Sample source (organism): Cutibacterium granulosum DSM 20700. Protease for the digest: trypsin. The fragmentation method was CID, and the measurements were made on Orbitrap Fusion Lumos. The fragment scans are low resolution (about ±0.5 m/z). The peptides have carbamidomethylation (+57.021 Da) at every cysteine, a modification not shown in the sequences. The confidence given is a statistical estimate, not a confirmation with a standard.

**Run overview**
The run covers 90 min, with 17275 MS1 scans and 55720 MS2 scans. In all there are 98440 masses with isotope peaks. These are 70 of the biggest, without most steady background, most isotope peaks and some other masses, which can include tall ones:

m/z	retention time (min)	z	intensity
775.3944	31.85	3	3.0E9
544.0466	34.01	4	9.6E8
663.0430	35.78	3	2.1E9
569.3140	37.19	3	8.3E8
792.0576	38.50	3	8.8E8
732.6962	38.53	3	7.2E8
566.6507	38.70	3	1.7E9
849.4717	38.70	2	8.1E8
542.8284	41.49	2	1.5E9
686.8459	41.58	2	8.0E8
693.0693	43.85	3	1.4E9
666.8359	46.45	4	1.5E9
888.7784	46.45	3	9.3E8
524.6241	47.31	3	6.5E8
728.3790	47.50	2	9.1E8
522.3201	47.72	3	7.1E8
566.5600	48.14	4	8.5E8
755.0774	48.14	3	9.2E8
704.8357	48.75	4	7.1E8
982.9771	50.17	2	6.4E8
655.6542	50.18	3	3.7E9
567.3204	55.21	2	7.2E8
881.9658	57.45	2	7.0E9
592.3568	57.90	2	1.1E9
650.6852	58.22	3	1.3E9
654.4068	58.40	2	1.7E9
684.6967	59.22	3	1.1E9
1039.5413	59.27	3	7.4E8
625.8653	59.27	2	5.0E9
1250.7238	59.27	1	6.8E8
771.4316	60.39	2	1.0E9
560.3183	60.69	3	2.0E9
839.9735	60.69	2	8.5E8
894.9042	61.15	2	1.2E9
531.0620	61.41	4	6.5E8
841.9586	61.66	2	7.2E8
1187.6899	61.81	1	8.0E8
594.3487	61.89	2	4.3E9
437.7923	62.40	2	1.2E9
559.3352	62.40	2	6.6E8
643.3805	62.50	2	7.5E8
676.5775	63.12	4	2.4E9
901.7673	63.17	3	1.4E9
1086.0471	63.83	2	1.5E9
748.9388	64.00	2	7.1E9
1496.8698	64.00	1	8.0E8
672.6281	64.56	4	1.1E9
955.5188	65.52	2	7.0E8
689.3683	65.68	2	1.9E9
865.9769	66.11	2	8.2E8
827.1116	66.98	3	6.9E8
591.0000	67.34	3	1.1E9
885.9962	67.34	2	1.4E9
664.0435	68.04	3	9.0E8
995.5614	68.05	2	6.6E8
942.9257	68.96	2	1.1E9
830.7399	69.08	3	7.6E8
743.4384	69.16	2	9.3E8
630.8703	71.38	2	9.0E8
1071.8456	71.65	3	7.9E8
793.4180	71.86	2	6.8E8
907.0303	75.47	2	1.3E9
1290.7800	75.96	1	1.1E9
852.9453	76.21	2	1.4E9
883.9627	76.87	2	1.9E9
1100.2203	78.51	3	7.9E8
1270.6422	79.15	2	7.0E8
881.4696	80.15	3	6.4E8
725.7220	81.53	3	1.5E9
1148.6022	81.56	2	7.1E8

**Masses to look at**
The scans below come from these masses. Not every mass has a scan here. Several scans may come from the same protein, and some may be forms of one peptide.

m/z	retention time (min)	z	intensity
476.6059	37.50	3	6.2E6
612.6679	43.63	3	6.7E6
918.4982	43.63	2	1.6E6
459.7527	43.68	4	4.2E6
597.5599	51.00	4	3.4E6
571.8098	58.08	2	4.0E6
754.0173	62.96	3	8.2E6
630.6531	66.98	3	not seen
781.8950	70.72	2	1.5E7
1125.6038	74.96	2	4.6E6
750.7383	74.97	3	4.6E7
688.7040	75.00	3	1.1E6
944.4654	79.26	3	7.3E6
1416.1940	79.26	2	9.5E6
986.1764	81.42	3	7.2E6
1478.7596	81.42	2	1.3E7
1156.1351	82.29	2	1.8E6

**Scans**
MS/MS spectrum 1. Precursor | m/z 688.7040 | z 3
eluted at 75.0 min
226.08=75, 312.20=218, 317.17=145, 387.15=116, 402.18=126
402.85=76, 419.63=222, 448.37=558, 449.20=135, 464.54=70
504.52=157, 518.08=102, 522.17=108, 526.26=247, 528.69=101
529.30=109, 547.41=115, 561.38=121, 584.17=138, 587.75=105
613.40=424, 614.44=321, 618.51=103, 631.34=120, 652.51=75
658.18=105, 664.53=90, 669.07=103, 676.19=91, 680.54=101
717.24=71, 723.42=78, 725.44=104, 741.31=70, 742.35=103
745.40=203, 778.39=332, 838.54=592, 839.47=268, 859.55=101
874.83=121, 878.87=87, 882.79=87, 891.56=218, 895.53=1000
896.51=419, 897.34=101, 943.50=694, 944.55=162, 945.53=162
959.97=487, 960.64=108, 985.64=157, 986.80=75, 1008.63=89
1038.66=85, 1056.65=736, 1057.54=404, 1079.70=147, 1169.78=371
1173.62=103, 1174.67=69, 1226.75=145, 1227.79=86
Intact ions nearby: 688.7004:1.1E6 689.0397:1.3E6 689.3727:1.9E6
Labelled peaks:
895.53 y(8)
1056.65 b(9)
943.50 b(8)
838.54 y(7)
448.37 y(8)^2+
613.40 y(5)
896.51 y(8) 13C
1057.54 b(9) 13C
1169.78 b(10)
839.47 y(7) 13C
526.26 y(4)
312.20 y(2)
944.55 b(8) 13C
945.53 b(17)^2+
1226.75 b(11)
561.38 y(10)^2+
528.69 b(9)^2+
1008.63 y(9)
878.87 y(15)^2+
1227.79 b(11) 13C
723.42 y(6)-H2O
Candidate peptides: {"PPLFEVMEILGPQSTLHR": "99%"}

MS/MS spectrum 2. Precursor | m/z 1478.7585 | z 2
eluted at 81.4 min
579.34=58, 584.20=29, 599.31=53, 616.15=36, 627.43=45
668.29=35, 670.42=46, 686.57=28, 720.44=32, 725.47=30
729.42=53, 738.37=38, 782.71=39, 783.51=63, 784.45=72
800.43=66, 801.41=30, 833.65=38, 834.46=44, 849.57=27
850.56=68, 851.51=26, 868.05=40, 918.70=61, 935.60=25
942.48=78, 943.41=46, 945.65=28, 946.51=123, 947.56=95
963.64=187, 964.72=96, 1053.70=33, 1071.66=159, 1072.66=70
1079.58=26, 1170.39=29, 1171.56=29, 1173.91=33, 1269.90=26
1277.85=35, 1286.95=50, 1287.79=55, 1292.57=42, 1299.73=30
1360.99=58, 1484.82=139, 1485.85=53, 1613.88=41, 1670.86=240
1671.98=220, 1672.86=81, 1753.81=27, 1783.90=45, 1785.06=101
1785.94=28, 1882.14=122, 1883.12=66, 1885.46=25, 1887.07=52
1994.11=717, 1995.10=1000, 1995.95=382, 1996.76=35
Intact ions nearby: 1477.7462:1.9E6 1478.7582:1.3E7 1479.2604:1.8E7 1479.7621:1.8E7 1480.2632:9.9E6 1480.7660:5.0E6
Labelled peaks:
1995.10 y(18) 13C
1994.11 y(18)
1670.86 y(15)
1671.98 y(15) 13C
963.64 b(8)
1071.66 y(9)
1484.82 y(13)
946.51 b(8)-NH3
964.72 b(8) 13C
947.56 b(8)-NH3 13C
942.48 y(8)
1072.66 y(9) 13C
800.43 b(7)
783.51 b(7)-NH3
579.34 y(5)
599.31 b(5)-NH3
729.42 b(6)
1485.85 y(13) 13C
1286.95 b(11)
943.41 y(8) 13C
1783.90 y(16)
1613.88 y(14)
801.41 b(7) 13C
1299.73 y(11)
945.65 b(8)-H2O
1269.90 b(11)-NH3
935.60 a(8)
Candidate peptides: {"NFLQLLAYPILGEGQEVESFESFVAR": "99%"}

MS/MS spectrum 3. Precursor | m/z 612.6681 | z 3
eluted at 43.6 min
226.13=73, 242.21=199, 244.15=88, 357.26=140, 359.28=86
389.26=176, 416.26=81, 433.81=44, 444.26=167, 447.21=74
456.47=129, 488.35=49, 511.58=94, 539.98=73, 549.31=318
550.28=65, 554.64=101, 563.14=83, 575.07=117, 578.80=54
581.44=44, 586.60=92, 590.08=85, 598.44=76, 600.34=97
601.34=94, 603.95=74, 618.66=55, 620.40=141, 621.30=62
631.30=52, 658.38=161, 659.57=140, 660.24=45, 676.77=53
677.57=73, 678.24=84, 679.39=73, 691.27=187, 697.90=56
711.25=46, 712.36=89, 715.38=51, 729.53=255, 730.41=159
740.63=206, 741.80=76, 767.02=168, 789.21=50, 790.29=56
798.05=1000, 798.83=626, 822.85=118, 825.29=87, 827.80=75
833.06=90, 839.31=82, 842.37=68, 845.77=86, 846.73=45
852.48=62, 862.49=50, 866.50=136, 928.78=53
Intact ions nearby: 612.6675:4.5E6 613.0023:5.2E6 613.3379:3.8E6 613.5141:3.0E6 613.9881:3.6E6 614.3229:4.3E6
Labelled peaks:
798.05 y(15)^2+
729.53 y(7)
740.63 y(14)^2+
242.21 b(2)
658.38 y(6)
357.26 b(3)
866.50 y(8)
554.64 y(10)^2+ or b(10)^2+
600.34 b(6)
845.77 b(16)^2+
359.28 y(3)
590.08 b(11)^2+
842.37 b(8)
488.35 y(4)
433.81 y(8)^2+
Candidate peptides: {"LKDGADEIQHAAVEVLK": "99%"}

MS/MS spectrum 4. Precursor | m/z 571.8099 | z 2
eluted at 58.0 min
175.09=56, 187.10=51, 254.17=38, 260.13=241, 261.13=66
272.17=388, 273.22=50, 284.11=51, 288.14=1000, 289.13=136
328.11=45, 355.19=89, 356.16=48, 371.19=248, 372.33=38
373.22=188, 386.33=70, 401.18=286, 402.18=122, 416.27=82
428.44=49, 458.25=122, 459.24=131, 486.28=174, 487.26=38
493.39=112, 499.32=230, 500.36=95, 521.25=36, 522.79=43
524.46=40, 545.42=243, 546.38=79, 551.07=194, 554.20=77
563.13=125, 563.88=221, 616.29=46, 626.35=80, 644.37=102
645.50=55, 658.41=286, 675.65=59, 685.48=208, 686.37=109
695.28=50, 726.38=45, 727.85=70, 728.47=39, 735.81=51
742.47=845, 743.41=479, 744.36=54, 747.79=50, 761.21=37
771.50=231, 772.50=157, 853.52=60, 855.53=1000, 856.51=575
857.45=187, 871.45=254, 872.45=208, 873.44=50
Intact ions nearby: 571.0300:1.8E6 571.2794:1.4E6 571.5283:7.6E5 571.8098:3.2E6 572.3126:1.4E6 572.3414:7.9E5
Labelled peaks:
288.14 b(2)
855.53 y(7)
742.47 y(6)
856.51 y(7) 13C
743.41 y(6) 13C
272.17 y(2)
401.18 b(3)
871.45 b(7)
371.19 y(3)
260.13 a(2)
499.32 y(4)
685.48 y(5)
373.22 a(3)
458.25 b(4)
686.37 y(5) 13C
644.37 b(5)
500.36 y(4) 13C
626.35 b(5)-H2O
853.52 b(7)-H2O
175.09 y(1)
645.50 b(5) 13C
428.44 y(7)^2+
616.29 a(5)
254.17 y(2)-H2O
372.33 y(3) 13C
521.25 y(8)^2+
Candidate peptides: {"TWLGWQVPR": "99%"}

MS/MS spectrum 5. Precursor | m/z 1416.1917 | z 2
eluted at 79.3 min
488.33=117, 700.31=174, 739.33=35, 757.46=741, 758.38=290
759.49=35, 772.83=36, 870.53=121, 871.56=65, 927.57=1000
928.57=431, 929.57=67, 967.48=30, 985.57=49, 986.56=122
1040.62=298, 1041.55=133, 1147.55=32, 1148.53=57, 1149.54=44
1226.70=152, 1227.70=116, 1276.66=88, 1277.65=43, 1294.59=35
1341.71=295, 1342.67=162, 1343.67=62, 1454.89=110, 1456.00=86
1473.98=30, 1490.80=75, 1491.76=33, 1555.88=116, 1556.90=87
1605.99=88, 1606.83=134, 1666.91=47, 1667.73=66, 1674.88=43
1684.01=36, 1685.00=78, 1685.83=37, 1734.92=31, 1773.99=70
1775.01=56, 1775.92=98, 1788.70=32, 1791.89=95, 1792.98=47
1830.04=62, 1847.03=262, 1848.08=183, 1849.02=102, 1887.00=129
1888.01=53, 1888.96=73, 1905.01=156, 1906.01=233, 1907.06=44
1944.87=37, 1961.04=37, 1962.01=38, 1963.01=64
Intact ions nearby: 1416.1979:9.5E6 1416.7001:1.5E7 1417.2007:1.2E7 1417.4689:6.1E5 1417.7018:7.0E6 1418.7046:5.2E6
Labelled peaks:
927.57 y(9)
757.46 y(7)
928.57 y(9) 13C
1040.62 y(10)
1341.71 y(12)
758.38 y(7) 13C
1847.03 y(16)
1848.08 y(16) 13C
700.31 y(6)
1342.67 y(12) 13C
1905.01 b(16)
1226.70 y(11)
1041.55 y(10) 13C
1887.00 b(16)-H2O
870.53 y(8)
488.33 y(4)
1227.70 y(11) 13C
1555.88 y(14)
1454.89 y(13)
1791.89 b(15)
1276.66 b(11)
1605.99 b(14)
1556.90 y(14) 13C
1456.00 y(13) 13C
1490.80 b(13)
1773.99 b(15)-H2O
871.56 y(8) 13C
1830.04 y(16)-NH3
1148.53 b(10)
985.57 b(9)
1792.98 b(15) 13C
1666.91 y(15)-NH3
1149.54 b(10) 13C
1277.65 b(11) 13C
1962.01 b(17)
1944.87 b(17)-NH3
1684.01 y(15)
739.33 y(7)-H2O
1491.76 b(13) 13C
967.48 b(9)-H2O
Candidate peptides: {"LVEGSEEQIYQTLDWLGLGPDESPR": "99%"}

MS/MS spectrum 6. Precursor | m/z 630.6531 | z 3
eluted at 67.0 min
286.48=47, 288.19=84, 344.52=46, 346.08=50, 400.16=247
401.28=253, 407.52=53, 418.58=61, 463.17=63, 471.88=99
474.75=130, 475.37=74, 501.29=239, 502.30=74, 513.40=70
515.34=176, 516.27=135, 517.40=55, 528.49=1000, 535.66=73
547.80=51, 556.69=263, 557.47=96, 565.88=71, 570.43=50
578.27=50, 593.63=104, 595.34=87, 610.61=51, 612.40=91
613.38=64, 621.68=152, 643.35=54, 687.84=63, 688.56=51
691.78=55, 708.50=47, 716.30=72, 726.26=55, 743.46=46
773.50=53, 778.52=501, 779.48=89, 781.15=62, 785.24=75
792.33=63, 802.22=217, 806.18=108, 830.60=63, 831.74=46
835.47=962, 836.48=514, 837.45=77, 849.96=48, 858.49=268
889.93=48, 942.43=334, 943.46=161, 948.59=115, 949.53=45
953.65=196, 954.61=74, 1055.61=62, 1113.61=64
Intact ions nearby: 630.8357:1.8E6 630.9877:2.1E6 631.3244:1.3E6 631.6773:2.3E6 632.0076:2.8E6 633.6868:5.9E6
Labelled peaks:
528.49 b(9)^2+
835.47 y(7)
836.48 y(7) 13C
778.52 y(6)
942.43 b(8)
858.49 b(15)^2+
556.69 b(10)^2+
401.28 y(3)
802.22 y(14)^2+ or b(14)^2+
943.46 b(8) 13C
474.75 y(8)^2+
948.59 y(8)
471.88 b(8)^2+
779.48 y(6) 13C
288.19 y(2) or b(2)
687.84 b(12)^2+
1055.61 b(9)
949.53 y(8) 13C
Candidate peptides: {"MRVPDDVELGFDDLIR": "99%"}

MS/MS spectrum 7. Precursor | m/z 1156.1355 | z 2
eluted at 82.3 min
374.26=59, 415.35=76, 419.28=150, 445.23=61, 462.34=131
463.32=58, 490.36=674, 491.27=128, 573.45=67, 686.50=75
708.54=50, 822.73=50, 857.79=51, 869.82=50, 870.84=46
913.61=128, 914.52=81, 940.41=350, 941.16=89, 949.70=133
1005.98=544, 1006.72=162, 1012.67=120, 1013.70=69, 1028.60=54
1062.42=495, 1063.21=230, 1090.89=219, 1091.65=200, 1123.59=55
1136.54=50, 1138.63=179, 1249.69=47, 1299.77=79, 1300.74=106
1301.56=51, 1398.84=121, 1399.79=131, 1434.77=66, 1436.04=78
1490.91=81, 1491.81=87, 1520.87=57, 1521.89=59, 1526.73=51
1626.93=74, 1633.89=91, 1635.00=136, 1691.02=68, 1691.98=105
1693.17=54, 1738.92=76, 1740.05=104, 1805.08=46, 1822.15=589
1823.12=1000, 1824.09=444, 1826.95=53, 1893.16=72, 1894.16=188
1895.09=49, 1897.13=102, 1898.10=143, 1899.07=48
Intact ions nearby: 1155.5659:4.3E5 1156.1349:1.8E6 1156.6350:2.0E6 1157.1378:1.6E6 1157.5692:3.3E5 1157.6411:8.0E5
Labelled peaks:
490.36 b(5)
1822.15 y(18)
419.28 b(4)
1898.10 b(19) 13C
1399.79 b(14) 13C
462.34 a(5)
913.61 y(9)
491.27 b(5) 13C
1398.84 b(14)
1012.67 y(10)
1897.13 b(19)
914.52 y(9) 13C
1299.77 b(13)
415.35 y(4)
1738.92 b(17)
686.50 y(7)
1893.16 y(19)
1013.70 y(10) 13C
573.45 y(6)
1028.60 b(10)
1526.73 b(15)
1805.08 y(18)-NH3
Candidate peptides: {"AAYLAPPNTEDGVVQVLSALLGL": "90%"}

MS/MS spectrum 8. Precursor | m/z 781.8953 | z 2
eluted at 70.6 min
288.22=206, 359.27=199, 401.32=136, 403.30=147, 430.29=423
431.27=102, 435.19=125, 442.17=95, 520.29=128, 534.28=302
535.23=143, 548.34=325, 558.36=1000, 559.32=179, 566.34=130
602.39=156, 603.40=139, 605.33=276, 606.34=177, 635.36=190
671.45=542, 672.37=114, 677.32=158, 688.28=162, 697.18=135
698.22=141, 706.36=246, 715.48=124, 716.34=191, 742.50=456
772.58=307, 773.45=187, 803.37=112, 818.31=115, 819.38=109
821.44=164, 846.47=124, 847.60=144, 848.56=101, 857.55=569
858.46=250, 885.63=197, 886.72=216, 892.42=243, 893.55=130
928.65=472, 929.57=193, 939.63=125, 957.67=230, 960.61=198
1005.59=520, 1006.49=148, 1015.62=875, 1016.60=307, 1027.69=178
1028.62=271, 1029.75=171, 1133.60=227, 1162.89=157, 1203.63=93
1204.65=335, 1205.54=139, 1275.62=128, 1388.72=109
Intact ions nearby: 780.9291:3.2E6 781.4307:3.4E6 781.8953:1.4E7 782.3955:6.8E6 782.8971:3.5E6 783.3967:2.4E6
Labelled peaks:
558.36 y(5)
1015.62 y(10)
857.55 y(8)
671.45 y(6)
1005.59 b(10)
928.65 y(9)
742.50 y(7)
430.29 y(4)
1204.65 b(12)
548.34 b(5)
772.58 precursor-H2O^2+
1016.60 y(10) 13C
858.46 y(8) 13C
706.36 b(7)
892.42 b(9)
1133.60 b(11)
288.22 y(2)
359.27 y(3)
929.57 y(9) 13C
635.36 b(6)
559.32 y(5) 13C
821.44 b(8)
1006.49 b(10) 13C
1205.54 b(12) 13C
401.32 b(4)
697.18 y(13)^2+
893.55 b(9) 13C
1275.62 b(13)
520.29 a(5)
672.37 y(6) 13C
803.37 b(8)-H2O
1388.72 b(14)
431.27 y(4) 13C
Candidate peptides: {"GLDDFSADAIQAALR": "99%"}

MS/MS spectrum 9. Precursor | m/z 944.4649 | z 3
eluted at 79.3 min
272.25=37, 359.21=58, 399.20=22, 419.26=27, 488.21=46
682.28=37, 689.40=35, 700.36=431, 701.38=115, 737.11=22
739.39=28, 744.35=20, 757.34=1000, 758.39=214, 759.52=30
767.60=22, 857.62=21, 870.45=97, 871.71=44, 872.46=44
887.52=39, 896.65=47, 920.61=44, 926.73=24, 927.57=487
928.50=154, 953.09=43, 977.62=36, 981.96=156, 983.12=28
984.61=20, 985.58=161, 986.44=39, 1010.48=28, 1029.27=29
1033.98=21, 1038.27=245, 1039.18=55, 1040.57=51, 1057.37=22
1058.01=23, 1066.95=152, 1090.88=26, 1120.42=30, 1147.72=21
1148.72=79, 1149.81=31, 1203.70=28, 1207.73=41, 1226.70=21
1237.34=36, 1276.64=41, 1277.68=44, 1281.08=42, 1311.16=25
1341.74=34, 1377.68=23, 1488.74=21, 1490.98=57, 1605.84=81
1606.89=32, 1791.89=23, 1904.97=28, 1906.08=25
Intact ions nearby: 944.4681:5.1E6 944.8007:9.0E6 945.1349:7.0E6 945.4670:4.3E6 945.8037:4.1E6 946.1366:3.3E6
Same neutral mass as scan 5, in a different charge state and at about the same time. The peaks in common include scan 5's y(4), y(6), y(7), y(8), y(9), y(10), y(11) and y(12).
Labelled peaks:
757.34 y(7)
927.57 y(9)
700.36 y(6)
1038.27 b(18)^2+
758.39 y(7) 13C
985.58 b(9)
981.96 b(17)^2+
928.50 y(9) 13C
1066.95 b(19)^2+
701.38 y(6) 13C
870.45 y(8)
1605.84 b(14)
1148.72 b(10)
359.21 y(3)
1040.57 y(10)
896.65 b(15)^2+
488.21 y(4)
872.46 b(8)
953.09 b(16)^2+
1276.64 b(11)
986.44 b(9) 13C
887.52 b(15)-H2O^2+
682.28 y(6)-H2O
272.25 y(2)
689.40 b(12)^2+
1341.74 y(12)
1606.89 b(14) 13C
1149.81 b(10) 13C
1904.97 b(16)
739.39 y(7)-H2O
1906.08 b(16) 13C
1791.89 b(15)
1377.68 b(12)
737.11 b(13)-H2O^2+
399.20 b(4)
1226.70 y(11)
744.35 b(7)
Candidate peptides: {"LVEGSEEQIYQTLDWLGLGPDESPR": "99%"}

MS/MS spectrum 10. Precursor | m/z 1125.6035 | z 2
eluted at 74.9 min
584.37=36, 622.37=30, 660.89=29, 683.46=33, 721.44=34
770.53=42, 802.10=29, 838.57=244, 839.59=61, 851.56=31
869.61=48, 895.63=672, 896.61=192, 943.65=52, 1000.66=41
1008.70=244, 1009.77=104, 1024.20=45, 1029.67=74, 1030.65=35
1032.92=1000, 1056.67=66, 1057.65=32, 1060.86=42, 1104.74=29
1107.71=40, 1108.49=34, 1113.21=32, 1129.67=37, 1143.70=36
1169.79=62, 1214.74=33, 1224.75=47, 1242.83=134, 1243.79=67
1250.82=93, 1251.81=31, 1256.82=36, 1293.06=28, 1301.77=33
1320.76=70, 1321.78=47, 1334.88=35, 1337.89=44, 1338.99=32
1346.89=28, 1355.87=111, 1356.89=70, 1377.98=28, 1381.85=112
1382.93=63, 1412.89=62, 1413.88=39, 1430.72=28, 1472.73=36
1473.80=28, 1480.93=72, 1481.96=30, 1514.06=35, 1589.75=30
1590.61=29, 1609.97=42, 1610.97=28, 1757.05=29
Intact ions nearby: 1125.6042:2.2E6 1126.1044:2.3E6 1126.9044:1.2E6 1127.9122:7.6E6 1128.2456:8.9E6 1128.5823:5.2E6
Against scan 1, the neutral mass is about 186.10 Da heavier. Recurring here: that scan's y(7), y(8) and y(9). Moved by the same mass: scan 1's b(8) to 1129.67 (b(10) here), b(9) to 1242.83 (b(11) here), b(10) to 1355.87 (b(12) here), b(11) to 1412.89 (b(13) here).
Labelled peaks:
1032.92 y(18)^2+
895.63 y(8)
838.57 y(7)
1008.70 y(9)
896.61 y(8) 13C
1242.83 b(11)
1381.85 y(12)
1355.87 b(12)
1009.77 y(9) 13C
1250.82 y(11)
1480.93 y(13)
1356.89 b(12) 13C
1243.79 b(11) 13C
1382.93 y(12) 13C
1412.89 b(13)
839.59 y(7) 13C
869.61 b(8)
1224.75 b(11)-H2O
1337.89 b(12)-H2O
770.53 b(7)
1000.66 b(9)
1413.88 b(13) 13C
1129.67 b(10)
1214.74 a(11)
1338.99 b(12)-H2O 13C
1251.81 y(11) 13C
851.56 b(8)-H2O
1757.05 y(15)
1104.74 y(10)-NH3
Candidate peptides: {"VSPPLFEVMEILGPQSTLHR": "99%"}

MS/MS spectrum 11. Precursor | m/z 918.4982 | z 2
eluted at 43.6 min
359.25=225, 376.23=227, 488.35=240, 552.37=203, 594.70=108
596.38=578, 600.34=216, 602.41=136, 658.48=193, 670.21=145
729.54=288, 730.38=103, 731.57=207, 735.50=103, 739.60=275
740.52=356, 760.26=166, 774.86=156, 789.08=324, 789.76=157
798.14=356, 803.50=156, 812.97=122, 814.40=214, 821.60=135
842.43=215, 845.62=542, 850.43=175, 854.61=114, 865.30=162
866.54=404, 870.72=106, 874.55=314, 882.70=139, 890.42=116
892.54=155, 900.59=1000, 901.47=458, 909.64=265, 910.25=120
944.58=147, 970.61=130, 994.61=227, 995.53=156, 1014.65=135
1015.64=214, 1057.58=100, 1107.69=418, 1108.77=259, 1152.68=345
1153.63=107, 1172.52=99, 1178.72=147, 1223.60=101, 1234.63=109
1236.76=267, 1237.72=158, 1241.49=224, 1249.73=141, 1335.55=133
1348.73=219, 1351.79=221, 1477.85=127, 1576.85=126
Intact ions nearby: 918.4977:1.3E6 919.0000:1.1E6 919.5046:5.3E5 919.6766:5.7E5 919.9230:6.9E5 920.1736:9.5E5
The same neutral mass as scan 3, in a different charge state and at about the same time. Recurring here: that scan's b(16)^2+, y(3), y(4), y(6), y(7), y(8), y(14)^2+ and y(15)^2+.
Labelled peaks:
845.62 b(16)^2+
1107.69 y(10)
866.54 y(8)
740.52 y(14)^2+
798.14 y(15)^2+
789.08 b(15)^2+ or y(15)-H2O^2+
729.54 y(7)
739.60 b(14)^2+
1236.76 y(11)
909.64 precursor-H2O^2+
1108.77 y(10) 13C
488.35 y(4)
994.61 y(9)
359.25 y(3)
1351.79 y(12)
1348.73 b(13)
600.34 b(6)
842.43 b(8)
658.48 y(6)
1237.72 y(11) 13C
995.53 y(9) 13C
1178.72 b(11)
1249.73 b(12)
970.61 b(9)
1477.85 b(14)
1576.85 b(15)
730.38 y(7) 13C
Candidate peptides: {"LKDGADEIQHAAVEVLK": "99%"}

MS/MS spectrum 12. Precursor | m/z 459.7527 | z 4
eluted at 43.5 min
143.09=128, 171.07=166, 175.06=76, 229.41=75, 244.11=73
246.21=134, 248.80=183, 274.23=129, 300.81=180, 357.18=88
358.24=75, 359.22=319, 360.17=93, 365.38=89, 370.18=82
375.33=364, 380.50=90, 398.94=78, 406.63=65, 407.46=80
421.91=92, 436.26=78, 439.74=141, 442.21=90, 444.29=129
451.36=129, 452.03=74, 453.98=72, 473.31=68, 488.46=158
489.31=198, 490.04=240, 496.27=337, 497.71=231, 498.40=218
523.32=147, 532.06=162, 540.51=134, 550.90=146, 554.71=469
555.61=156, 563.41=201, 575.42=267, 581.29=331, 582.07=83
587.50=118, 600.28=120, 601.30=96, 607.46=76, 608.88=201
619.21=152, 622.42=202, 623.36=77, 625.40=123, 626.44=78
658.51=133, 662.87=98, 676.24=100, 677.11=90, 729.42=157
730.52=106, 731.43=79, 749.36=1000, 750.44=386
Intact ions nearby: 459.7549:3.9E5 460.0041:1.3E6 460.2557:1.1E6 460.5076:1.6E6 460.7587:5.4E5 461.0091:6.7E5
Same neutral mass as scan 11, at another charge and at about the same time. Shared peaks include scan 11's b(6), y(3), y(4) and y(6).
Labelled peaks:
554.71 y(10)^2+ or b(10)^2+
359.22 y(3)
497.71 y(9)^2+
300.81 b(6)^2+
488.46 y(4)
729.42 y(7) or b(7)
619.21 y(11)^2+
658.51 y(6)
625.40 b(12)^2+
600.28 b(6)
587.50 y(5)
360.17 y(3) 13C
421.91 b(8)^2+
365.38 b(7)^2+ or y(7)^2+
357.18 b(3)
370.18 y(10)^3+ or b(10)^3+
Candidate peptides: {"LKDGADEIQHAAVEVLK": "99%"}

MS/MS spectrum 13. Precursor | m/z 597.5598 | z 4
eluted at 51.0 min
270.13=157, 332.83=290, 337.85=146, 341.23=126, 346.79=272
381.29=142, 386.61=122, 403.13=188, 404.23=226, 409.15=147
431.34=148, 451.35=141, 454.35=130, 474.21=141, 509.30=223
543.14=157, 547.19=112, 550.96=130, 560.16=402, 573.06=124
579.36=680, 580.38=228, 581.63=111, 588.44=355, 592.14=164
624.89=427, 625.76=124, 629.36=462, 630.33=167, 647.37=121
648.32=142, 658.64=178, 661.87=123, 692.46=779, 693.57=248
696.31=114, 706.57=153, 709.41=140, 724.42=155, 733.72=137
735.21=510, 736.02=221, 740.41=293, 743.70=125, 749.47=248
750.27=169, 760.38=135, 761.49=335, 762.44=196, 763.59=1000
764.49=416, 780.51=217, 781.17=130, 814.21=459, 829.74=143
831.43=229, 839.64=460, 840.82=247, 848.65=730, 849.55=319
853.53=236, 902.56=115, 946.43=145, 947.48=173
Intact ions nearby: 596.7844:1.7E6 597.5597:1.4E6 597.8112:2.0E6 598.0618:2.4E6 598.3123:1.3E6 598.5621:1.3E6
Labelled peaks: no ion series assigned
Candidate peptides: no reliable match

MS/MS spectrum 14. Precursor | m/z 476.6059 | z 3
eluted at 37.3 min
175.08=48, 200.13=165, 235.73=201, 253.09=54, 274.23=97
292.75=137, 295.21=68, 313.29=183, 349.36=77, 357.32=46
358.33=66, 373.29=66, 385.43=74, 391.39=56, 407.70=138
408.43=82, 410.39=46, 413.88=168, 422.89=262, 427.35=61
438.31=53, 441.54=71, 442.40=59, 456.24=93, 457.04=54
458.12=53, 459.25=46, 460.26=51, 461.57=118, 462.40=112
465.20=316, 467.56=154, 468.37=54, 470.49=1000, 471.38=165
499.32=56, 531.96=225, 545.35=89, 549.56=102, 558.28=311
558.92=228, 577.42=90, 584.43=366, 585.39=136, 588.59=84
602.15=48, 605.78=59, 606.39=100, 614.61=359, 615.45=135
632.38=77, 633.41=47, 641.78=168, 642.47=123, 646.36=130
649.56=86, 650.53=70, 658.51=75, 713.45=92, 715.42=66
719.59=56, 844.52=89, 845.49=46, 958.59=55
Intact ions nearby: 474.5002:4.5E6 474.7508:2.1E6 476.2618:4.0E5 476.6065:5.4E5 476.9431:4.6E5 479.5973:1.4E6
Labelled peaks:
470.49 y(4)
584.43 y(5)
614.61 b(6)
558.28 y(10)^2+
422.89 b(8)^2+
235.73 y(4)^2+
313.29 b(3)
413.88 b(8)-H2O^2+
471.38 y(4) 13C
200.13 b(2)
467.56 b(5)
407.70 y(7)^2+
292.75 y(5)^2+
585.39 y(5) 13C
615.45 b(6) 13C
549.56 y(10)-H2O^2+
274.23 y(2)
713.45 y(6)
844.52 b(8)
715.42 b(7)
358.33 b(7)^2+
373.29 y(3)
958.59 b(9)
468.37 b(5) 13C
175.08 y(1)
410.39 b(4)
845.49 b(8) 13C
357.32 y(6)^2+
Candidate peptides: {"AKLPGFTENPVVR": "99%"}

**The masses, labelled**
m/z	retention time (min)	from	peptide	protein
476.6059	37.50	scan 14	AKLPGFTENPVVR	gltX
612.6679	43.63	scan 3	LKDGADEIQHAAVEVLK	gltX
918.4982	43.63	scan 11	LKDGADEIQHAAVEVLK	gltX
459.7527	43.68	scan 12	LKDGADEIQHAAVEVLK	gltX
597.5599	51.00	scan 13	unassigned	-
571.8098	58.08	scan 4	TWLGWQVPR	gltX
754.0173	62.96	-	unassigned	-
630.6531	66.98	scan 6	MRVPDDVELGFDDLIR	gltX
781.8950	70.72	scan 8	GLDDFSADAIQAALR	gltX
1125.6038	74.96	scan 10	VSPPLFEVMEILGPQSTLHR	gltX
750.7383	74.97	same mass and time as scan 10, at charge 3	VSPPLFEVMEILGPQSTLHR	gltX
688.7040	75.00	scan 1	PPLFEVMEILGPQSTLHR	gltX
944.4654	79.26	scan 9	LVEGSEEQIYQTLDWLGLGPDESPR	gltX
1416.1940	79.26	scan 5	LVEGSEEQIYQTLDWLGLGPDESPR	gltX
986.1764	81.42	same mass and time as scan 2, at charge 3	NFLQLLAYPILGEGQEVESFESFVAR	gltX
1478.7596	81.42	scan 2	NFLQLLAYPILGEGQEVESFESFVAR	gltX
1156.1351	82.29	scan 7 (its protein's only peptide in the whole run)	AAYLAPPNTEDGVVQVLSALLGL	Sugar phosphatase SupH (U1FEX3) (rests on one peptide)

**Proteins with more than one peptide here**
- Scans 1, 2, 3, 4, 5, 6, 8, 9, 10, 11, 12 and 14: 9 peptides of Glutamate--tRNA ligase (gltX, A0A9X5LUS0). These scans cover residues 28-52, 122-150, 206-214, 254-279, 384-415 and 442-461 of its 472 residues.